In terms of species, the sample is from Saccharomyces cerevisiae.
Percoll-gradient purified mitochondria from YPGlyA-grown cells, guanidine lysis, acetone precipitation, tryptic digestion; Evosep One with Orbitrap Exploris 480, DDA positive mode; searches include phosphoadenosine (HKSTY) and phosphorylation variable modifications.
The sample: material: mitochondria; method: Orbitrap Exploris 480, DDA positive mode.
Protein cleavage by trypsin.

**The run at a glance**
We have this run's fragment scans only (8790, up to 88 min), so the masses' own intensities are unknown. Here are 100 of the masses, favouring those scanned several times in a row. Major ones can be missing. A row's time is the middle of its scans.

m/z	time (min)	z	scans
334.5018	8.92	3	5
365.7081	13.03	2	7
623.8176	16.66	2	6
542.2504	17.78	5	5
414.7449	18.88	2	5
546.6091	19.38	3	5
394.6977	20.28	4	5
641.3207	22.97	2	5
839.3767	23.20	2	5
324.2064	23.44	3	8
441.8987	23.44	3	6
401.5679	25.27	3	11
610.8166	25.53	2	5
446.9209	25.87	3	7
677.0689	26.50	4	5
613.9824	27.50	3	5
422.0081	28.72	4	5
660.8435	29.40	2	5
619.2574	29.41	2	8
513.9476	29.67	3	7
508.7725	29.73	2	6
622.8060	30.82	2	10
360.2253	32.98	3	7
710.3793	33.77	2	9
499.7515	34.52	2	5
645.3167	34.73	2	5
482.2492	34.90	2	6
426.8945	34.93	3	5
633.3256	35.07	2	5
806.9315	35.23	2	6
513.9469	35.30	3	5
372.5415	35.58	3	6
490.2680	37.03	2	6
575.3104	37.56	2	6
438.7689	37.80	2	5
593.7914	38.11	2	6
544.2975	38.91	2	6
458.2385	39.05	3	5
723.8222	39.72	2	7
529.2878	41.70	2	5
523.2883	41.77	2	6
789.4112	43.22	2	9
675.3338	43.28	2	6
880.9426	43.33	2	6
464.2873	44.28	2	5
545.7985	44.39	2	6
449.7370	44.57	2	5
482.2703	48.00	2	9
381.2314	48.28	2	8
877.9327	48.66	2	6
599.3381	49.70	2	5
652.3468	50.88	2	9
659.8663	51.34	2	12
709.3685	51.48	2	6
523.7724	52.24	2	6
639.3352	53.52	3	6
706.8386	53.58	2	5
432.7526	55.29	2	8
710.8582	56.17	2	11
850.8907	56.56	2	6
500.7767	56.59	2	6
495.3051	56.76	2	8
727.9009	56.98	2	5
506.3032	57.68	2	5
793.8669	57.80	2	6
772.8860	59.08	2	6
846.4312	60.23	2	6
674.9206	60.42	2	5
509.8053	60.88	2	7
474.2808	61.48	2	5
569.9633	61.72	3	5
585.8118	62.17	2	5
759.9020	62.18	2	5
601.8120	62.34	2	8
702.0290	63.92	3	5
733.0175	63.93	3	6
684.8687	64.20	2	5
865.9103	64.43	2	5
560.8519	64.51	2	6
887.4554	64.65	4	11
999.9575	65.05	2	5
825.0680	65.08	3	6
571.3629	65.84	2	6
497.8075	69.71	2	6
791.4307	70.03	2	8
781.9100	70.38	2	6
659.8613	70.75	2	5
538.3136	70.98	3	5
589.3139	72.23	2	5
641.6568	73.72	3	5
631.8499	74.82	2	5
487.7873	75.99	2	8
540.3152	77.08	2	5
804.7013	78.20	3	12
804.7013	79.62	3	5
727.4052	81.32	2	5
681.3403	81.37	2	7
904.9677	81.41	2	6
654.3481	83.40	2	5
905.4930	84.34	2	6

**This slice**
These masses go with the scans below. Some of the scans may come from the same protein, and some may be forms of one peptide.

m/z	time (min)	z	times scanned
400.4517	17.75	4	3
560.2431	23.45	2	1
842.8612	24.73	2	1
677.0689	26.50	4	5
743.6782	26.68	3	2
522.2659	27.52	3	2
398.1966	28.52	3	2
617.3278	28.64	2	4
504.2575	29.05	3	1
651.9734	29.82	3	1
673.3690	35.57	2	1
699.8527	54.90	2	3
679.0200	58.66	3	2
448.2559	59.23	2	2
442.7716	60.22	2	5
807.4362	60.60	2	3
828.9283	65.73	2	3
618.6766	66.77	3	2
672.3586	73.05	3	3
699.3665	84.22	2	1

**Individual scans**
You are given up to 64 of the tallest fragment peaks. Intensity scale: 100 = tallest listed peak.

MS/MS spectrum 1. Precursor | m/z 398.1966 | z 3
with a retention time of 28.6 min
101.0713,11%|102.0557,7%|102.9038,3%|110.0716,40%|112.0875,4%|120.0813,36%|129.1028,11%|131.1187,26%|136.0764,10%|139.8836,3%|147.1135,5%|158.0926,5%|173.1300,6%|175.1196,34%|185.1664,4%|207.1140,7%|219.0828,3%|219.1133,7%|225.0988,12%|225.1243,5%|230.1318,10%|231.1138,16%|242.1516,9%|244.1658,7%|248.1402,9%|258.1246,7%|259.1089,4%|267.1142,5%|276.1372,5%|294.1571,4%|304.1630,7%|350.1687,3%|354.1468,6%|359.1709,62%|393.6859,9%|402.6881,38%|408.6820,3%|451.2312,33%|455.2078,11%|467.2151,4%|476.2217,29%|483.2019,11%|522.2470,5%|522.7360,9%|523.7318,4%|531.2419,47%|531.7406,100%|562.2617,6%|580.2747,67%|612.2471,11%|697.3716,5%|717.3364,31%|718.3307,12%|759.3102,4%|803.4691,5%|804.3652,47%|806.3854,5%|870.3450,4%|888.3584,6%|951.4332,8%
Rank 1: IQFSHEFER [0.99]
From: Intermembrane lipid transfer protein VPS13 (VPS13, Q07878)
Fragment assignments:
| m/z | ion |
|---|---|
| 101.0713 | imm(Q) |
| 102.0557 | imm(E) |
| 110.0716 | imm(H) |
| 112.0875 | imm(R-NH3) |
| 120.0813 | imm(F) |
| 158.0926 | y(1)-NH3 |
| 175.1196 | y(1) |
| 225.0988 | SH internal |
| 225.1243 | b(2)-NH3 |
| 242.1516 | b(2) |
| 248.1402 | QF-CO internal |
| 276.1372 | QF internal |
| 304.1630 | y(2) |
| 350.1687 | y(5)-H2O^2 |
| 359.1709 | y(5)^2 |
| 393.6859 | y(6)-H2O^2 |
| 402.6881 | y(6)^2 |
| 451.2312 | y(3) |
| 467.2151 | y(7)-H2O^2 |
| 476.2217 | y(7)^2 |
| 531.2419 | y(8)-H2O^2 |
| 531.7406 | y(8)-NH3^2 |
| 562.2617 | y(4)-H2O |
| 580.2747 | y(4) |
| 717.3364 | y(5) |
| 804.3652 | y(6) |
| 951.4332 | y(7) |

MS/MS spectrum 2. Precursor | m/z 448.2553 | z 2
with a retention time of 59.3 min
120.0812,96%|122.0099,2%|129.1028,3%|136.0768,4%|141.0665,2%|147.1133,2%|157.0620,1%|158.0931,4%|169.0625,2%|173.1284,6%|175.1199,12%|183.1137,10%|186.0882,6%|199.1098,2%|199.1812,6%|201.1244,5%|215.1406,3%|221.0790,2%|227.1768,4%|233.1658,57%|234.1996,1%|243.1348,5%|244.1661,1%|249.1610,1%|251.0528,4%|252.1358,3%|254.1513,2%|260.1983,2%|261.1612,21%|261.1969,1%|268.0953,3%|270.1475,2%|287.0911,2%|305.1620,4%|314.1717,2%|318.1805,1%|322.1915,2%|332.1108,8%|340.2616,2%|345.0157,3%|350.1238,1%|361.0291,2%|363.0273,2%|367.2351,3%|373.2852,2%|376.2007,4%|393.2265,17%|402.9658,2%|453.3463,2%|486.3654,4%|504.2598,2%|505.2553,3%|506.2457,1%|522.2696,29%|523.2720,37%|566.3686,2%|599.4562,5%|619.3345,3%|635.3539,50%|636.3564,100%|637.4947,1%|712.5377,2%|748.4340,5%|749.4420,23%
Rank 1: FLIEAFR [0.99]
From: Small ribosomal subunit protein mS26 (PET123, P17558)
Fragment assignments:
| m/z | ion |
|---|---|
| 120.0812 | imm(F) |
| 158.0931 | y(1)-NH3 |
| 175.1199 | y(1) |
| 199.1812 | LI-CO internal |
| 215.1406 | IE-CO internal |
| 227.1768 | LI internal |
| 233.1658 | a(2) |
| 243.1348 | IE internal |
| 261.1612 | b(2) |
| 305.1620 | y(2)-NH3 |
| 314.1717 | IEA internal |
| 318.1805 | y(5)^2 |
| 322.1915 | y(2) |
| 376.2007 | y(3)-NH3 |
| 393.2265 | y(3) |
| 504.2598 | y(4)-H2O |
| 522.2696 | y(4) |
| 635.3539 | y(5) |
| 748.4340 | y(6) |

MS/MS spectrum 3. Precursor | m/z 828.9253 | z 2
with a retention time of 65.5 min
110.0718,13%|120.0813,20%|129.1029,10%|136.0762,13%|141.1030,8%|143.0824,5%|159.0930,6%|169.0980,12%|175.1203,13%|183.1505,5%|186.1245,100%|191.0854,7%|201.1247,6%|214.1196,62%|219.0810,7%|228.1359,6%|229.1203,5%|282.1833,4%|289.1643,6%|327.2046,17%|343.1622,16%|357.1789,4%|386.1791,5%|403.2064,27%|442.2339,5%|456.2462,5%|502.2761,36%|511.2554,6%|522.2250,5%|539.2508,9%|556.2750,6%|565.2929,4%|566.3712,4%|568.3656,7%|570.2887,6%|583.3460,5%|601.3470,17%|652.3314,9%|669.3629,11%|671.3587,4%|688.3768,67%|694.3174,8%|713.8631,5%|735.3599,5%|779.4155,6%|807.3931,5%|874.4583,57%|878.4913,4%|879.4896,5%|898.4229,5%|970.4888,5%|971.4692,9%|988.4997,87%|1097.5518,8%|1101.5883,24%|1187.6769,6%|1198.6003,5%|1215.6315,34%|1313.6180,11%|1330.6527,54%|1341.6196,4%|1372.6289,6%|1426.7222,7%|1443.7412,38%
Rank 1: NVLDNLNWSVVNNR [0.99]
From: Small ribosomal subunit protein mS42 (RSM26, P47141)
Fragment assignments:
| m/z | ion |
|---|---|
| 159.0930 | imm(W) |
| 175.1203 | y(1) |
| 186.1245 | a(2) |
| 201.1247 | LD-CO internal |
| 214.1196 | b(2) |
| 228.1359 | NL internal |
| 229.1203 | LD internal |
| 289.1643 | y(2) |
| 327.2046 | b(3) |
| 343.1622 | LDN internal |
| 386.1791 | y(3)-NH3 |
| 403.2064 | y(3) |
| 442.2339 | b(4) |
| 456.2462 | LDNL internal |
| 502.2761 | y(4) |
| 539.2508 | b(5)-NH3 |
| 556.2750 | b(5) |
| 601.3470 | y(5) |
| 652.3314 | b(6)-NH3 |
| 669.3629 | b(6) |
| 671.3587 | y(6)-NH3 |
| 688.3768 | y(6) |
| 713.8631 | y(12)-NH3^2 |
| 874.4583 | y(7) |
| 970.4888 | y(8)-H2O |
| 971.4692 | y(8)-NH3 |
| 988.4997 | y(8) |
| 1101.5883 | y(9) |
| 1198.6003 | y(10)-NH3 |
| 1215.6315 | y(10) |
| 1313.6180 | y(11)-NH3 |
| 1330.6527 | y(11) |
| 1426.7222 | y(12)-NH3 |
| 1443.7412 | y(12) |

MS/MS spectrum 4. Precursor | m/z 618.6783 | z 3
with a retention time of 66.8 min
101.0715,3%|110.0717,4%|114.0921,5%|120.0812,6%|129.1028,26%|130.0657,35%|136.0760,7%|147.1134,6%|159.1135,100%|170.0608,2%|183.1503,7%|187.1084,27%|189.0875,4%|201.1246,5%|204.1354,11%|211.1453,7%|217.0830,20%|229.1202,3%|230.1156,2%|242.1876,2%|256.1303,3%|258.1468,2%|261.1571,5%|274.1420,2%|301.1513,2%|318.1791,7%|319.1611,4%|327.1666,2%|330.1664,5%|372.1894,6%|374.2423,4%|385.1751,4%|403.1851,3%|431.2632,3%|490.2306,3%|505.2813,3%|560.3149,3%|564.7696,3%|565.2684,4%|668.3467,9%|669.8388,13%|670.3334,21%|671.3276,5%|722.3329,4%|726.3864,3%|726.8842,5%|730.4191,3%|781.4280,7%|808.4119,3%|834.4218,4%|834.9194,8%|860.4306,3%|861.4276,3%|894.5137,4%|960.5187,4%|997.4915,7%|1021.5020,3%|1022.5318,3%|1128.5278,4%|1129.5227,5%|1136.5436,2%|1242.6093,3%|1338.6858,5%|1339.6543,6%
Rank 1: LKPTQYTQLLYMLNK [0.90]
From: Small ribosomal subunit protein uS9m (MRPS9, P38120)
Fragment assignments:
| m/z | ion |
|---|---|
| 101.0715 | imm(Q) |
| 129.1028 | y(1)-H2O |
| 136.0760 | imm(Y) |
| 147.1134 | y(1) |
| 242.1876 | b(2) |
| 261.1571 | y(2) |
| 374.2423 | y(3) |
| 505.2813 | y(4) |
| 668.3467 | y(5) |
| 781.4280 | y(6) |
| 894.5137 | y(7) |
| 960.5187 | b(8) |

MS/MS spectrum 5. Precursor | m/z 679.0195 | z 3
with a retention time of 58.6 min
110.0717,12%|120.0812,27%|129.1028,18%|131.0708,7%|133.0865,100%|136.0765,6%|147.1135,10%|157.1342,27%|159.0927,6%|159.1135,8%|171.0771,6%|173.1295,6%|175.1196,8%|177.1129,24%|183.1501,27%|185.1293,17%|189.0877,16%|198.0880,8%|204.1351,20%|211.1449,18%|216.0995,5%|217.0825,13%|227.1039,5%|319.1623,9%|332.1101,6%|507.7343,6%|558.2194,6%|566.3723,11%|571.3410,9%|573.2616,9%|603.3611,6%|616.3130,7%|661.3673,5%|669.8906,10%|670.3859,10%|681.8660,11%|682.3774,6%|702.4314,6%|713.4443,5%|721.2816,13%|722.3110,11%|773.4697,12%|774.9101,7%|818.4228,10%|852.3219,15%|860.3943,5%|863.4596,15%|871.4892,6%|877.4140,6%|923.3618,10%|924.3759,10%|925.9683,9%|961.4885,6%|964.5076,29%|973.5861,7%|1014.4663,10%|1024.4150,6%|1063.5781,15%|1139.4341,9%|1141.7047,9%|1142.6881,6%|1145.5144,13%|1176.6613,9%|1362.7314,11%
Rank 1: LAGSASWGELVTGKPQMFR [0.99]
From: Probable glucose transporter HXT5 (HXT5, P38695)
Fragment assignments:
| m/z | ion |
|---|---|
| 120.0812 | imm(F) |
| 157.1342 | a(2) |
| 159.0927 | imm(W) |
| 175.1196 | y(1) |
| 185.1293 | b(2) |
| 198.0880 | AGS-H2O internal |
| 216.0995 | AGS internal |
| 681.8660 | y(12)^2 |
| 774.9101 | y(13)^2 |
| 818.4228 | y(14)^2 |
| 863.4596 | y(7) |
| 925.9683 | y(17)^2 |
| 961.4885 | y(18)^2 |
| 964.5076 | y(8) |
| 1063.5781 | y(9) |
| 1176.6613 | y(10) |
| 1362.7314 | y(12) |

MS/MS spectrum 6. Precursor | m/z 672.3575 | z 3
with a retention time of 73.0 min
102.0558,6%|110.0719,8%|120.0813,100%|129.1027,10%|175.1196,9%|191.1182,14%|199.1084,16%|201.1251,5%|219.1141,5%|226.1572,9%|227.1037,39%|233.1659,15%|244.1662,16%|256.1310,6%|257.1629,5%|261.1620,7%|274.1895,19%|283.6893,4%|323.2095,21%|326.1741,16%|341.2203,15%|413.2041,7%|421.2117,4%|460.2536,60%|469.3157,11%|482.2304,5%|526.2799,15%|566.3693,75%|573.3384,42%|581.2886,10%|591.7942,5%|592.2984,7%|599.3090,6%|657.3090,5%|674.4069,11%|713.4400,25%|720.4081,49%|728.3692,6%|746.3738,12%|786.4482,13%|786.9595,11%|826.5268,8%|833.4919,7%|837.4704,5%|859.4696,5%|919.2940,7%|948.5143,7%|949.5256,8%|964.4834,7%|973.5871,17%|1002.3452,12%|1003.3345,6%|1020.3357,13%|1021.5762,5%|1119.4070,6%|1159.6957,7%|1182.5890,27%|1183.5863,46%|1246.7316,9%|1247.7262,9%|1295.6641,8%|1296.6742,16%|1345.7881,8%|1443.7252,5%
Rank 1: AFGIHPLTTEDIFLGEVR [0.99]
From: Manganese resistance protein MNR2 (MNR2, P35724)
Fragment assignments:
| m/z | ion |
|---|---|
| 102.0558 | imm(E) |
| 110.0719 | imm(H) |
| 120.0813 | imm(F) |
| 175.1196 | y(1) |
| 191.1182 | a(2) |
| 219.1141 | b(2) |
| 233.1659 | IF-CO internal |
| 257.1629 | y(2)-NH3 |
| 261.1620 | IF internal |
| 274.1895 | y(2) |
| 460.2536 | y(4) |
| 526.2799 | b(5) |
| 573.3384 | y(5) |
| 591.7942 | b(11)^2 |
| 592.2984 | b(11)^2 13C |
| 657.3090 | PLTTED internal |
| 720.4081 | y(6) |
| 833.4919 | y(7) |
| 837.4704 | b(8) |
| 948.5143 | y(8) |
| 949.5256 | y(8) 13C |
| 1182.5890 | b(11) |
| 1295.6641 | b(12) |

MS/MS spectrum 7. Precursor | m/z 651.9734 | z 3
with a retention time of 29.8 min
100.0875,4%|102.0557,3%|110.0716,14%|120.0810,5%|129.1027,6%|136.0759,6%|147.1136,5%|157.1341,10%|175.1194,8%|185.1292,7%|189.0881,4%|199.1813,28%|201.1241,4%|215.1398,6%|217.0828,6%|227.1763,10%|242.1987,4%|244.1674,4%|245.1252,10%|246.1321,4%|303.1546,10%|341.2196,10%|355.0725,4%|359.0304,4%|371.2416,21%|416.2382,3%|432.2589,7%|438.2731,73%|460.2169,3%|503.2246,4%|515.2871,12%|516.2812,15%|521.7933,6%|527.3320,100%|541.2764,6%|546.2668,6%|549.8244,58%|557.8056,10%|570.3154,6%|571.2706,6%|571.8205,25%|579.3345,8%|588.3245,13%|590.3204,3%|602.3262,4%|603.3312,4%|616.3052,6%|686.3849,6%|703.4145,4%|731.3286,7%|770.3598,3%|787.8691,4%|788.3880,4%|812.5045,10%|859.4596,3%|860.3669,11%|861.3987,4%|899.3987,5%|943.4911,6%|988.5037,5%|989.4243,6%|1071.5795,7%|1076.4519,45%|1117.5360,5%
Rank 1: LEHSAEQFLESHAGNER [0.90]
From: Uncharacterized protein YKL050C (YKL050C, P35736)
Fragment assignments:
| m/z | ion |
|---|---|
| 102.0557 | imm(E) |
| 110.0716 | imm(H) |
| 120.0810 | imm(F) |
| 175.1194 | y(1) |
| 215.1398 | a(2) |
| 546.2668 | y(5) |
| 571.2706 | y(15)^3 |
| 770.3598 | y(7) |
| 787.8691 | y(14)^2 |
| 899.3987 | y(8) |

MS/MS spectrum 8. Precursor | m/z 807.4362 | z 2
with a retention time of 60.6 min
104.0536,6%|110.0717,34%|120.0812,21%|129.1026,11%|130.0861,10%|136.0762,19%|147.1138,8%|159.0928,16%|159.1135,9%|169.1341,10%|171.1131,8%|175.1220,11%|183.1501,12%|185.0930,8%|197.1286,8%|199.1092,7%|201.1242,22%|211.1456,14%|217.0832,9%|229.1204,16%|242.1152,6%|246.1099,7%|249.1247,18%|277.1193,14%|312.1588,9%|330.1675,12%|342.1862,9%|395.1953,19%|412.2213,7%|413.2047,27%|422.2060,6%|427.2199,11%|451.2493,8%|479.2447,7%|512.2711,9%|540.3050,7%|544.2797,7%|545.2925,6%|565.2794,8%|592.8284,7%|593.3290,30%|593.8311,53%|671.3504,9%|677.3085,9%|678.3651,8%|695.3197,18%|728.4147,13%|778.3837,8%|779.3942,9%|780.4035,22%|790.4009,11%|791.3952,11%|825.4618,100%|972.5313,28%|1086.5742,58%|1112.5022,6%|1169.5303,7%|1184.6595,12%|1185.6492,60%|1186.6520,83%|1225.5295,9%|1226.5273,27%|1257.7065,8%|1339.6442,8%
Rank 1: unidentified

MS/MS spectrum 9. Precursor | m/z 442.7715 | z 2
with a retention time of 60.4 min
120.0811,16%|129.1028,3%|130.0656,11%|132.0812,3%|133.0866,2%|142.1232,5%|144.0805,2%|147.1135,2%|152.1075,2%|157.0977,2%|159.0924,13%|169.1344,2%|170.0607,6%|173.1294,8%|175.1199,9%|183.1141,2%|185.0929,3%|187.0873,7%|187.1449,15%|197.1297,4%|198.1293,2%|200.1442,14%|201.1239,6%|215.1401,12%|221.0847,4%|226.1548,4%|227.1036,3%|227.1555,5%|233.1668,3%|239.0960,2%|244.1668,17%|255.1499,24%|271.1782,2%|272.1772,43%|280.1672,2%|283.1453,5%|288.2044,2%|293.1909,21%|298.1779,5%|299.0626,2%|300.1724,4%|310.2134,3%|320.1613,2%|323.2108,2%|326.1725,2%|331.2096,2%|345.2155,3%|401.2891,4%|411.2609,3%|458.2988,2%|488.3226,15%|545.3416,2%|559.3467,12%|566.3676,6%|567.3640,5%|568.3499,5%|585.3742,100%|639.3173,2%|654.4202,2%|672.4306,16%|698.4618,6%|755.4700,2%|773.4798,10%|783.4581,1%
Rank 1: WLPSILR [0.99]
From: Manganese resistance protein MNR2 (MNR2, P35724)
Fragment assignments:
| m/z | ion |
|---|---|
| 157.0977 | PS-CO internal |
| 159.0924 | imm(W) |
| 173.1294 | SI-CO internal |
| 175.1199 | y(1) |
| 183.1141 | SI-H2O internal |
| 185.0929 | PS internal |
| 201.1239 | SI internal |
| 271.1782 | y(2)-NH3 |
| 272.1772 | a(2) |
| 280.1672 | LPS-H2O internal |
| 288.2044 | y(2) |
| 293.1909 | y(5)^2 |
| 298.1779 | LPS internal |
| 300.1724 | b(2) |
| 401.2891 | y(3) |
| 411.2609 | LPSI internal |
| 488.3226 | y(4) |
| 567.3640 | y(5)-H2O |
| 568.3499 | y(5)-NH3 |
| 585.3742 | y(5) |
| 698.4618 | y(6) |

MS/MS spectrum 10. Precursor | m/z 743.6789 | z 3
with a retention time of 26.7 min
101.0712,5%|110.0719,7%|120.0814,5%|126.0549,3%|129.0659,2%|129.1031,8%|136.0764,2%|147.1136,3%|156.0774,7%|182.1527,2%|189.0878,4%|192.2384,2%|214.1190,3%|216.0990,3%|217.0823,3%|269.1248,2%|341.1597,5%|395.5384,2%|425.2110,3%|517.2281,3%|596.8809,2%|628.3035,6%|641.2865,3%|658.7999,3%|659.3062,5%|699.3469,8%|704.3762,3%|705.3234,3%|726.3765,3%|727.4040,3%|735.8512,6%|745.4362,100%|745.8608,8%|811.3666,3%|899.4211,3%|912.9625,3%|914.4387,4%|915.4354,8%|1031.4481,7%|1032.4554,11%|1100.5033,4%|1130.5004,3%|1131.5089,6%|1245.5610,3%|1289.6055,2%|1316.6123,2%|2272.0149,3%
Rank 1: STVHGEGTFDVNASQATSVNAH [0.90]
From: Probable oxidoreductase AIM17 (AIM17, P23180)
Fragment assignments:
| m/z | ion |
|---|---|
| 101.0712 | imm(Q) |
| 110.0719 | imm(H) |
| 120.0814 | imm(F) |
| 156.0774 | y(1) |
| 189.0878 | b(2) |
| 341.1597 | y(3) |
| 425.2110 | b(4) |
| 628.3035 | y(6) |
| 699.3469 | y(7) |
| 914.4387 | y(9) |
| 1031.4481 | b(10) |
| 1130.5004 | b(11) |

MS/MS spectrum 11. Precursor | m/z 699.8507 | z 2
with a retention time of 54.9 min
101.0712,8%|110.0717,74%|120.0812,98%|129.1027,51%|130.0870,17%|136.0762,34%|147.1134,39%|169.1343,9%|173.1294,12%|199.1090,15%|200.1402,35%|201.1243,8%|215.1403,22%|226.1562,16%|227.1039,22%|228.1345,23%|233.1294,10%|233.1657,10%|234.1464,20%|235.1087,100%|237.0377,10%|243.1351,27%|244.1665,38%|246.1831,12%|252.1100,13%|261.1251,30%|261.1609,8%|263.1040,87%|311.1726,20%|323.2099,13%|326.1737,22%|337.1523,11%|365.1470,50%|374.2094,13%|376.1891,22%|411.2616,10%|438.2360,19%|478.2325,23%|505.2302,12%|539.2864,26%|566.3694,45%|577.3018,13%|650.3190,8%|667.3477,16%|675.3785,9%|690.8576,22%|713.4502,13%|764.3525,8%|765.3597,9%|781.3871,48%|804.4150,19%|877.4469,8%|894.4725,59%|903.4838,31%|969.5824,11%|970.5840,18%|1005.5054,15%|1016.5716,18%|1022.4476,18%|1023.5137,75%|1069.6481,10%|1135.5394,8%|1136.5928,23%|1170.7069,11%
Rank 1: DFIELNQTGFSK [0.99]
From: Low-affinity phosphate transporter PHO91 (PHO91, P27514)
Fragment assignments:
| m/z | ion |
|---|---|
| 101.0712 | imm(Q) |
| 120.0812 | imm(F) |
| 129.1027 | y(1)-H2O |
| 130.0870 | y(1)-NH3 |
| 147.1134 | y(1) |
| 200.1402 | LN-CO internal |
| 215.1403 | IE-CO internal |
| 228.1345 | LN internal |
| 233.1657 | FI-CO internal |
| 234.1464 | y(2) |
| 235.1087 | a(2) |
| 243.1351 | IE internal |
| 261.1609 | FI internal |
| 263.1040 | b(2) |
| 376.1891 | b(3) |
| 438.2360 | y(4) |
| 505.2302 | b(4) |
| 539.2864 | y(5) |
| 650.3190 | y(6)-NH3 |
| 667.3477 | y(6) |
| 764.3525 | y(7)-NH3 |
| 781.3871 | y(7) |
| 877.4469 | y(8)-NH3 |
| 894.4725 | y(8) |
| 1005.5054 | y(9)-H2O |
| 1023.5137 | y(9) |
| 1136.5928 | y(10) |

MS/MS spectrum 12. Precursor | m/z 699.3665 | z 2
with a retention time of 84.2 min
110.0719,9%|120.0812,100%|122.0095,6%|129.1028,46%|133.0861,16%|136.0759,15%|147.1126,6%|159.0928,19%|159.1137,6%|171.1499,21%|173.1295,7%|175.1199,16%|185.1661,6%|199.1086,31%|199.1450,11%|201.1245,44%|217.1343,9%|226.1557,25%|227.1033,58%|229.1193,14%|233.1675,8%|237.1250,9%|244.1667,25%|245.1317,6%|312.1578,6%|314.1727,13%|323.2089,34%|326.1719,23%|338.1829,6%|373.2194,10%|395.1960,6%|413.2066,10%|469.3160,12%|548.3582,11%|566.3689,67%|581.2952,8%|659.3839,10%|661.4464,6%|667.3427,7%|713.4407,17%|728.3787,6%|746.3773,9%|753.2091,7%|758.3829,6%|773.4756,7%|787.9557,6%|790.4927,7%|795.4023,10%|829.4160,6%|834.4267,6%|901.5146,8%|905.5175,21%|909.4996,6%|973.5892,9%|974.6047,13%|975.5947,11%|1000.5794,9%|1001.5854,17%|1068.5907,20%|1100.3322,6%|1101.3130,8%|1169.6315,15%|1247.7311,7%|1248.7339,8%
Rank 1: DLTYDEIILFR [0.99]
From: Intermembrane lipid transfer protein VPS13 (VPS13, Q07878)
Fragment assignments:
| m/z | ion |
|---|---|
| 120.0812 | imm(F) |
| 136.0759 | imm(Y) |
| 175.1199 | y(1) |
| 201.1245 | a(2) |
| 229.1193 | b(2) |
| 312.1578 | b(3)-H2O |
| 548.3582 | y(4) |
| 661.4464 | y(5) |
| 773.4756 | y(6)-NH3 |
| 790.4927 | y(6) |
| 905.5175 | y(7) |
| 1068.5907 | y(8) |
| 1169.6315 | y(9) |

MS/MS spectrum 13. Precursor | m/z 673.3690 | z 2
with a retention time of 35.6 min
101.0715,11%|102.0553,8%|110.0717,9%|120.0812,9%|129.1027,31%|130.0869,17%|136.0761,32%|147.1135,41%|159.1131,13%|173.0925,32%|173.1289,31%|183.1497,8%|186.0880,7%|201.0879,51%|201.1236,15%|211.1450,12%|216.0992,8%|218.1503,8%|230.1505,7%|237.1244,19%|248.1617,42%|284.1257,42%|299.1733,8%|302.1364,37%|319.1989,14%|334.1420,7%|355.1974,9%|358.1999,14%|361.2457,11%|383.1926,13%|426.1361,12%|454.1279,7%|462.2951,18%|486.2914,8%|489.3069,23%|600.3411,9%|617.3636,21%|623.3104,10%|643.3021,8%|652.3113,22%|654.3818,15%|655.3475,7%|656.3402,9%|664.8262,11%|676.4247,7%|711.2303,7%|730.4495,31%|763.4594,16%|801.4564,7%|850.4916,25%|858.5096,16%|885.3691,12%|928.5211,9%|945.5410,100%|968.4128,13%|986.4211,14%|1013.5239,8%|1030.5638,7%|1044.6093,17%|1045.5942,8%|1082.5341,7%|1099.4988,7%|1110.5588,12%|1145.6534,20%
Rank 1: AETVSQLQGLTAK [0.99]
From: Manganese resistance protein MNR2 (MNR2, P35724)
Fragment assignments:
| m/z | ion |
|---|---|
| 101.0715 | imm(Q) |
| 102.0553 | imm(E) |
| 129.1027 | y(1)-H2O |
| 130.0869 | y(1)-NH3 |
| 147.1135 | y(1) |
| 173.0925 | a(2) |
| 186.0880 | QG internal |
| 201.0879 | b(2) |
| 201.1236 | y(2)-NH3 |
| 216.0992 | SQ internal |
| 218.1503 | y(2) |
| 284.1257 | b(3)-H2O |
| 299.1733 | LQG internal |
| 302.1364 | b(3) |
| 319.1989 | y(3) |
| 383.1926 | b(4)-H2O |
| 489.3069 | y(5) |
| 600.3411 | y(6)-NH3 |
| 617.3636 | y(6) |
| 730.4495 | y(7) |
| 858.5096 | y(8) |
| 928.5211 | y(9)-NH3 |
| 945.5410 | y(9) |
| 1044.6093 | y(10) |
| 1145.6534 | y(11) |

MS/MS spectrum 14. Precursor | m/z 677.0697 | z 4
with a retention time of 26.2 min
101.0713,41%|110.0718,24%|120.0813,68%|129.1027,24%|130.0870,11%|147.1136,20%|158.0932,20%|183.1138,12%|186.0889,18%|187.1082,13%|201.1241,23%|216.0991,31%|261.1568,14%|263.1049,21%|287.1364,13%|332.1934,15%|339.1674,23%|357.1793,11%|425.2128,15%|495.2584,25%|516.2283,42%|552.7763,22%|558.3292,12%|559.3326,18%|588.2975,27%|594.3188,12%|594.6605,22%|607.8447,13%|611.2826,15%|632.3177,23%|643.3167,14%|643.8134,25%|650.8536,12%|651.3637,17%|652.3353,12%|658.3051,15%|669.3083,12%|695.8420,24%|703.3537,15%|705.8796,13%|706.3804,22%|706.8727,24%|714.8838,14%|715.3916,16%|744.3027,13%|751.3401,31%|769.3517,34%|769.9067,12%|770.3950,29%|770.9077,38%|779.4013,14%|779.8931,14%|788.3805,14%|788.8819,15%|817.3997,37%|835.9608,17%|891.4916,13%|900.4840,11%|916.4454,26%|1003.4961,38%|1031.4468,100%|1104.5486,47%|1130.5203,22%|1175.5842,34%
Against scan 10, the neutral mass is about 476.23 Da heavier. Shared peaks include that scan's b(4), b(10) and b(11). Shifted by that mass: that scan's y(1) to 632.3177 (y(5) here), y(3) to 817.3997 (y(7) here), y(6) to 1104.5486 (y(10) here), y(7) to 1175.5842 (y(11) here).
Rank 1: STVHGEGTFDVNASQATSVNAHYANK [0.99]
From: Probable oxidoreductase AIM17 (AIM17, P23180)
Fragment assignments:
| m/z | ion |
|---|---|
| 101.0713 | imm(Q) |
| 110.0718 | imm(H) |
| 120.0813 | imm(F) |
| 129.1027 | y(1)-H2O |
| 130.0870 | y(1)-NH3 |
| 147.1136 | y(1) |
| 158.0932 | NA-CO internal |
| 183.1138 | TV-H2O internal |
| 186.0889 | NA internal |
| 187.1082 | SV internal |
| 201.1241 | TV internal |
| 216.0991 | SQ internal |
| 261.1568 | y(2) |
| 263.1049 | FD internal |
| 287.1364 | ASQ internal |
| 332.1934 | y(3) |
| 425.2128 | b(4) |
| 495.2584 | y(4) |
| 516.2283 | b(10)^2 |
| 552.7763 | y(10)^2 |
| 588.2975 | y(11)^2 |
| 611.2826 | b(6) |
| 632.3177 | y(5) |
| 643.3167 | y(12)-H2O^2 |
| 643.8134 | y(12)-NH3^2 |
| 652.3353 | y(12)^2 |
| 658.3051 | b(13)^2 |
| 695.8420 | y(13)^2 |
| 703.3537 | y(6) |
| 751.3401 | b(8)-H2O |
| 769.3517 | b(8) |
| 788.3805 | y(15)^2 |
| 788.8819 | y(15)^2 13C |
| 817.3997 | y(7) |
| 1003.4961 | y(9) |
| 1031.4468 | b(10) |
| 1104.5486 | y(10) |
| 1130.5203 | b(11) |
| 1175.5842 | y(11) |

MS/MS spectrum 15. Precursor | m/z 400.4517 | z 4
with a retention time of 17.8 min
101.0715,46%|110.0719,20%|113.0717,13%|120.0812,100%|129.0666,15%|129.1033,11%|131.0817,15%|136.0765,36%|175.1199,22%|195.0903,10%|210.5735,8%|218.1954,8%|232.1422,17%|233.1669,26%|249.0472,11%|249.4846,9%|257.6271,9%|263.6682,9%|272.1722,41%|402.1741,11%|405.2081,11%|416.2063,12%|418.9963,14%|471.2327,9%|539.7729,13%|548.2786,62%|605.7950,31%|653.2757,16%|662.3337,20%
Rank 1: GAFIDHRPSMSQPR [0.90]
From: Manganese resistance protein MNR2 (MNR2, P35724)
Fragment assignments:
| m/z | ion |
|---|---|
| 101.0715 | a(2) |
| 110.0719 | imm(H) |
| 120.0812 | imm(F) |
| 129.0666 | b(2) |
| 175.1199 | y(1) |
| 272.1722 | y(2) |
| 471.2327 | y(8)-NH3^2 |
| 539.7729 | y(9)-NH3^2 |
| 548.2786 | y(9)^2 |
| 605.7950 | y(10)^2 |
| 662.3337 | y(11)^2 |

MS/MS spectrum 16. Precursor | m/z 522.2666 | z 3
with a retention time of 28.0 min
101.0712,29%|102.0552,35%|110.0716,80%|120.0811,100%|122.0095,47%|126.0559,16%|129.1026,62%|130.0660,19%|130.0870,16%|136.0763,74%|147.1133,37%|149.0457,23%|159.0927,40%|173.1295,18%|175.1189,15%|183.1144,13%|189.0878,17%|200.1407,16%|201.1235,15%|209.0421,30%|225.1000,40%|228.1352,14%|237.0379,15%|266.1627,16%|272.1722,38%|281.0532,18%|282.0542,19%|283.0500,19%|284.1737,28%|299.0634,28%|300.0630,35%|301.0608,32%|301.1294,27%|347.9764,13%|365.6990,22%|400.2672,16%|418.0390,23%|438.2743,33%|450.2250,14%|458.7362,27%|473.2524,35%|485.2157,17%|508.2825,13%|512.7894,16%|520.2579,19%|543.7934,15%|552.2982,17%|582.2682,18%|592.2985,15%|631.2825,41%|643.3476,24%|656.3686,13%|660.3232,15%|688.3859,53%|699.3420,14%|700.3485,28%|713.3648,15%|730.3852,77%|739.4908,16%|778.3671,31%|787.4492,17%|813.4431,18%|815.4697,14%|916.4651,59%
Rank 1: HYTTQFVYQIHK [0.99]
From: Intermembrane lipid transfer protein VPS13 (VPS13, Q07878)
Fragment assignments:
| m/z | ion |
|---|---|
| 101.0712 | imm(Q) |
| 110.0716 | imm(H) |
| 120.0811 | imm(F) |
| 129.1026 | y(1)-H2O |
| 130.0870 | y(1)-NH3 |
| 136.0763 | imm(Y) |
| 147.1133 | y(1) |
| 266.1627 | y(2)-H2O |
| 284.1737 | y(2) |
| 301.1294 | b(2) |
| 485.2157 | b(4)-H2O |
| 508.2825 | y(4)-NH3 |
| 631.2825 | b(5) |
| 688.3859 | y(5) |
| 778.3671 | b(6) |
| 787.4492 | y(6) |

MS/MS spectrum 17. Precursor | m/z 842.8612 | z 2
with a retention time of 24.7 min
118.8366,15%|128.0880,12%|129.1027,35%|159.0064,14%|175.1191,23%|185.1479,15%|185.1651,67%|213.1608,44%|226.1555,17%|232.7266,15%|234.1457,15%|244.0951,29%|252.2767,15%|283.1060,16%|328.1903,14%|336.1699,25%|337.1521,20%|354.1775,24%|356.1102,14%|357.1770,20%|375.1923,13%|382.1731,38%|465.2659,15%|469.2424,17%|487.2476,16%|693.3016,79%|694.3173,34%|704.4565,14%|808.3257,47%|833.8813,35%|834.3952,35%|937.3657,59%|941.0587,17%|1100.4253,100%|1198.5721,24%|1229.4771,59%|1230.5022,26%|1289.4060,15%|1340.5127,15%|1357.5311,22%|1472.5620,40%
Rank 1: VLDQEYEDGNSMER [0.99]
From: Uncharacterized protein YKL050C (YKL050C, P35736)
Fragment assignments:
| m/z | ion |
|---|---|
| 175.1191 | y(1) |
| 185.1651 | a(2) |
| 213.1608 | b(2) |
| 244.0951 | DQ internal |
| 328.1903 | b(3) |
| 357.1770 | LDQ internal |
| 693.3016 | y(6) |
| 808.3257 | y(7) |
| 937.3657 | y(8) |
| 1100.4253 | y(9) |
| 1229.4771 | y(10) |
| 1340.5127 | y(11)-NH3 |
| 1357.5311 | y(11) |
| 1472.5620 | y(12) |

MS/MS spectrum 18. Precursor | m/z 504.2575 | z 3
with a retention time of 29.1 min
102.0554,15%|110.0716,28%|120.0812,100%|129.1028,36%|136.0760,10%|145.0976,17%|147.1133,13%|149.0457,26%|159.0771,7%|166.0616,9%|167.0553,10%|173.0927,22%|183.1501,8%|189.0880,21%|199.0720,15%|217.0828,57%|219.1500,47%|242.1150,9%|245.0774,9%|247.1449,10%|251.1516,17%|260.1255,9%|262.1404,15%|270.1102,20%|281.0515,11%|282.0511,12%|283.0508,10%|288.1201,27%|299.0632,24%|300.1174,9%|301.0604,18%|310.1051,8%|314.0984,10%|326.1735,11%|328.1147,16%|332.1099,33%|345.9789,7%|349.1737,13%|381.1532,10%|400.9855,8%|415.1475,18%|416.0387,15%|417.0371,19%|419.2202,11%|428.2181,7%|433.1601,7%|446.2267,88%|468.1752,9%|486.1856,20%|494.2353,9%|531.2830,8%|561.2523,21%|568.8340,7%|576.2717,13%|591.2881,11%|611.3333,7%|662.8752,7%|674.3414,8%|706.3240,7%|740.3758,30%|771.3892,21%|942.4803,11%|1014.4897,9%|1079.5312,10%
Rank 1: FVIHNEPIDPSDK [0.99]
From: Long-chain-fatty-acid--CoA ligase 4 (FAA4, P47912)
Fragment assignments:
| m/z | ion |
|---|---|
| 102.0554 | imm(E) |
| 110.0716 | imm(H) |
| 120.0812 | imm(F) |
| 129.1028 | y(1)-H2O |
| 147.1133 | y(1) |
| 219.1500 | a(2) |
| 247.1449 | b(2) |
| 262.1404 | y(2) |
| 326.1735 | PID internal |
| 349.1737 | y(3) |
| 381.1532 | HNE internal |
| 415.1475 | DPSD internal |
| 419.2202 | b(7)^2 |
| 428.2181 | y(4)-H2O |
| 446.2267 | y(4) |
| 494.2353 | IHNE internal |
| 561.2523 | y(5) |
| 576.2717 | y(10)^2 |
| 611.3333 | b(5) |
| 674.3414 | y(6) |
| 740.3758 | b(6) |
| 771.3892 | y(7) |

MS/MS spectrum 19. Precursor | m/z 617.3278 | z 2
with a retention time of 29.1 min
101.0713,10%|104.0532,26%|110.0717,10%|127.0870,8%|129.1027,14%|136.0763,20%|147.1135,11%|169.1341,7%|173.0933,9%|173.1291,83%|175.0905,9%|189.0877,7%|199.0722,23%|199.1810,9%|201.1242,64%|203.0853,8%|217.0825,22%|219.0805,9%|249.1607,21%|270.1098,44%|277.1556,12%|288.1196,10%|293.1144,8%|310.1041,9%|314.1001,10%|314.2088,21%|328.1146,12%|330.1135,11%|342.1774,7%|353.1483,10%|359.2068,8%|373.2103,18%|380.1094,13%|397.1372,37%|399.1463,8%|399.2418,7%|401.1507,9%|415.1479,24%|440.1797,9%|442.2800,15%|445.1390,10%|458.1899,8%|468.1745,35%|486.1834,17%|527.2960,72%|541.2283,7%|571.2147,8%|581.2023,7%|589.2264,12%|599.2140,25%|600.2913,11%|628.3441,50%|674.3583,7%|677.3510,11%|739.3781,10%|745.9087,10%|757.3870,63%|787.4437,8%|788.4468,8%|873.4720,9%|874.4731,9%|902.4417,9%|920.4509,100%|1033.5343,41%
Rank 1: unassigned

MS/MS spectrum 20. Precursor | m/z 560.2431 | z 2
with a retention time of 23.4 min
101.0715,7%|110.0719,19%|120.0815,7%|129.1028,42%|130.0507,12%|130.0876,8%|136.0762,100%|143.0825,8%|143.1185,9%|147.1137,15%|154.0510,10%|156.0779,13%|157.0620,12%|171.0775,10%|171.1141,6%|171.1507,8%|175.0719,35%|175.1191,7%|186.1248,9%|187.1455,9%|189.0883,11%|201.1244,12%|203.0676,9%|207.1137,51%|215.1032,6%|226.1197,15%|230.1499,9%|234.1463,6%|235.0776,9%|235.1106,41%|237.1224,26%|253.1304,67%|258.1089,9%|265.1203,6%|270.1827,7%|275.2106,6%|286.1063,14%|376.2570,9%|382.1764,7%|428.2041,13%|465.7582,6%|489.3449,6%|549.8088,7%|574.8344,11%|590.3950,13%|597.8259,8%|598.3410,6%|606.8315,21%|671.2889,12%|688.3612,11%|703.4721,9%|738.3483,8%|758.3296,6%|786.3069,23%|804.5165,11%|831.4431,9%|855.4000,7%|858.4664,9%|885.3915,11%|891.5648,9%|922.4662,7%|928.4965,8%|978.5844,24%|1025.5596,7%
Rank 1: YAVDGTMEPH [0.99]
From: Uncharacterized protein YGR266W (YGR266W, P53326)
Fragment assignments:
| m/z | ion |
|---|---|
| 110.0719 | imm(H) |
| 136.0762 | imm(Y) |
| 156.0779 | y(1) |
| 207.1137 | a(2) |
| 235.1106 | b(2) |
| 253.1304 | y(2) |
| 382.1764 | y(3) |
| 671.2889 | y(6) |
| 786.3069 | y(7) |
| 885.3915 | y(8) |

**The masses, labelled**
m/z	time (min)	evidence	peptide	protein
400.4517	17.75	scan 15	GAFIDHRPSMSQPR	MNR2
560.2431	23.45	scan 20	YAVDGTMEPH	YGR266W
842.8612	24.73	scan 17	VLDQEYEDGNSMER	YKL050C
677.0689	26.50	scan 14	STVHGEGTFDVNASQATSVNAHYANK	AIM17
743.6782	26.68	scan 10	STVHGEGTFDVNASQATSVNAH	AIM17
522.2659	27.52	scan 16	HYTTQFVYQIHK	VPS13
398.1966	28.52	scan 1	IQFSHEFER	VPS13
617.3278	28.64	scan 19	unknown	-
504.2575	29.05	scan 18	FVIHNEPIDPSDK	FAA4
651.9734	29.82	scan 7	LEHSAEQFLESHAGNER	YKL050C
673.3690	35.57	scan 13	AETVSQLQGLTAK	MNR2
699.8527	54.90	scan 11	DFIELNQTGFSK	PHO91
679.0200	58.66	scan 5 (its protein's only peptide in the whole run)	LAGSASWGELVTGKPQMFR	HXT5 (rests on one peptide)
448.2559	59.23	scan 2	FLIEAFR	PET123
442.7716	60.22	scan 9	WLPSILR	MNR2
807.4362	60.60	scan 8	unknown	-
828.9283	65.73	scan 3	NVLDNLNWSVVNNR	RSM26
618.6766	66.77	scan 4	LKPTQYTQLLYMLNK	MRPS9
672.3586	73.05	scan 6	AFGIHPLTTEDIFLGEVR	MNR2
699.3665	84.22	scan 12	DLTYDEIILFR	VPS13

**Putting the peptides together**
- Scans 1, 12 and 16: 3 peptides of Intermembrane lipid transfer protein VPS13 (VPS13, Q07878). These scans cover residues 408-418, 1699-1707 and 2822-2833 of its 3144 residues.
- Scans 6, 9, 13 and 15: 4 peptides of Manganese resistance protein MNR2 (MNR2, P35724). These scans cover residues 96-109, 468-480, 517-534 and 609-615 of its 969 residues.
- Scans 7 and 17: 2 peptides of Uncharacterized protein YKL050C (YKL050C, P35736). These scans cover residues 284-300 and 450-463 of its 922 residues.
- Scans 10 and 14: 2 peptides of Probable oxidoreductase AIM17 (AIM17, P23180). These scans cover residues 216-241 of its 465 residues.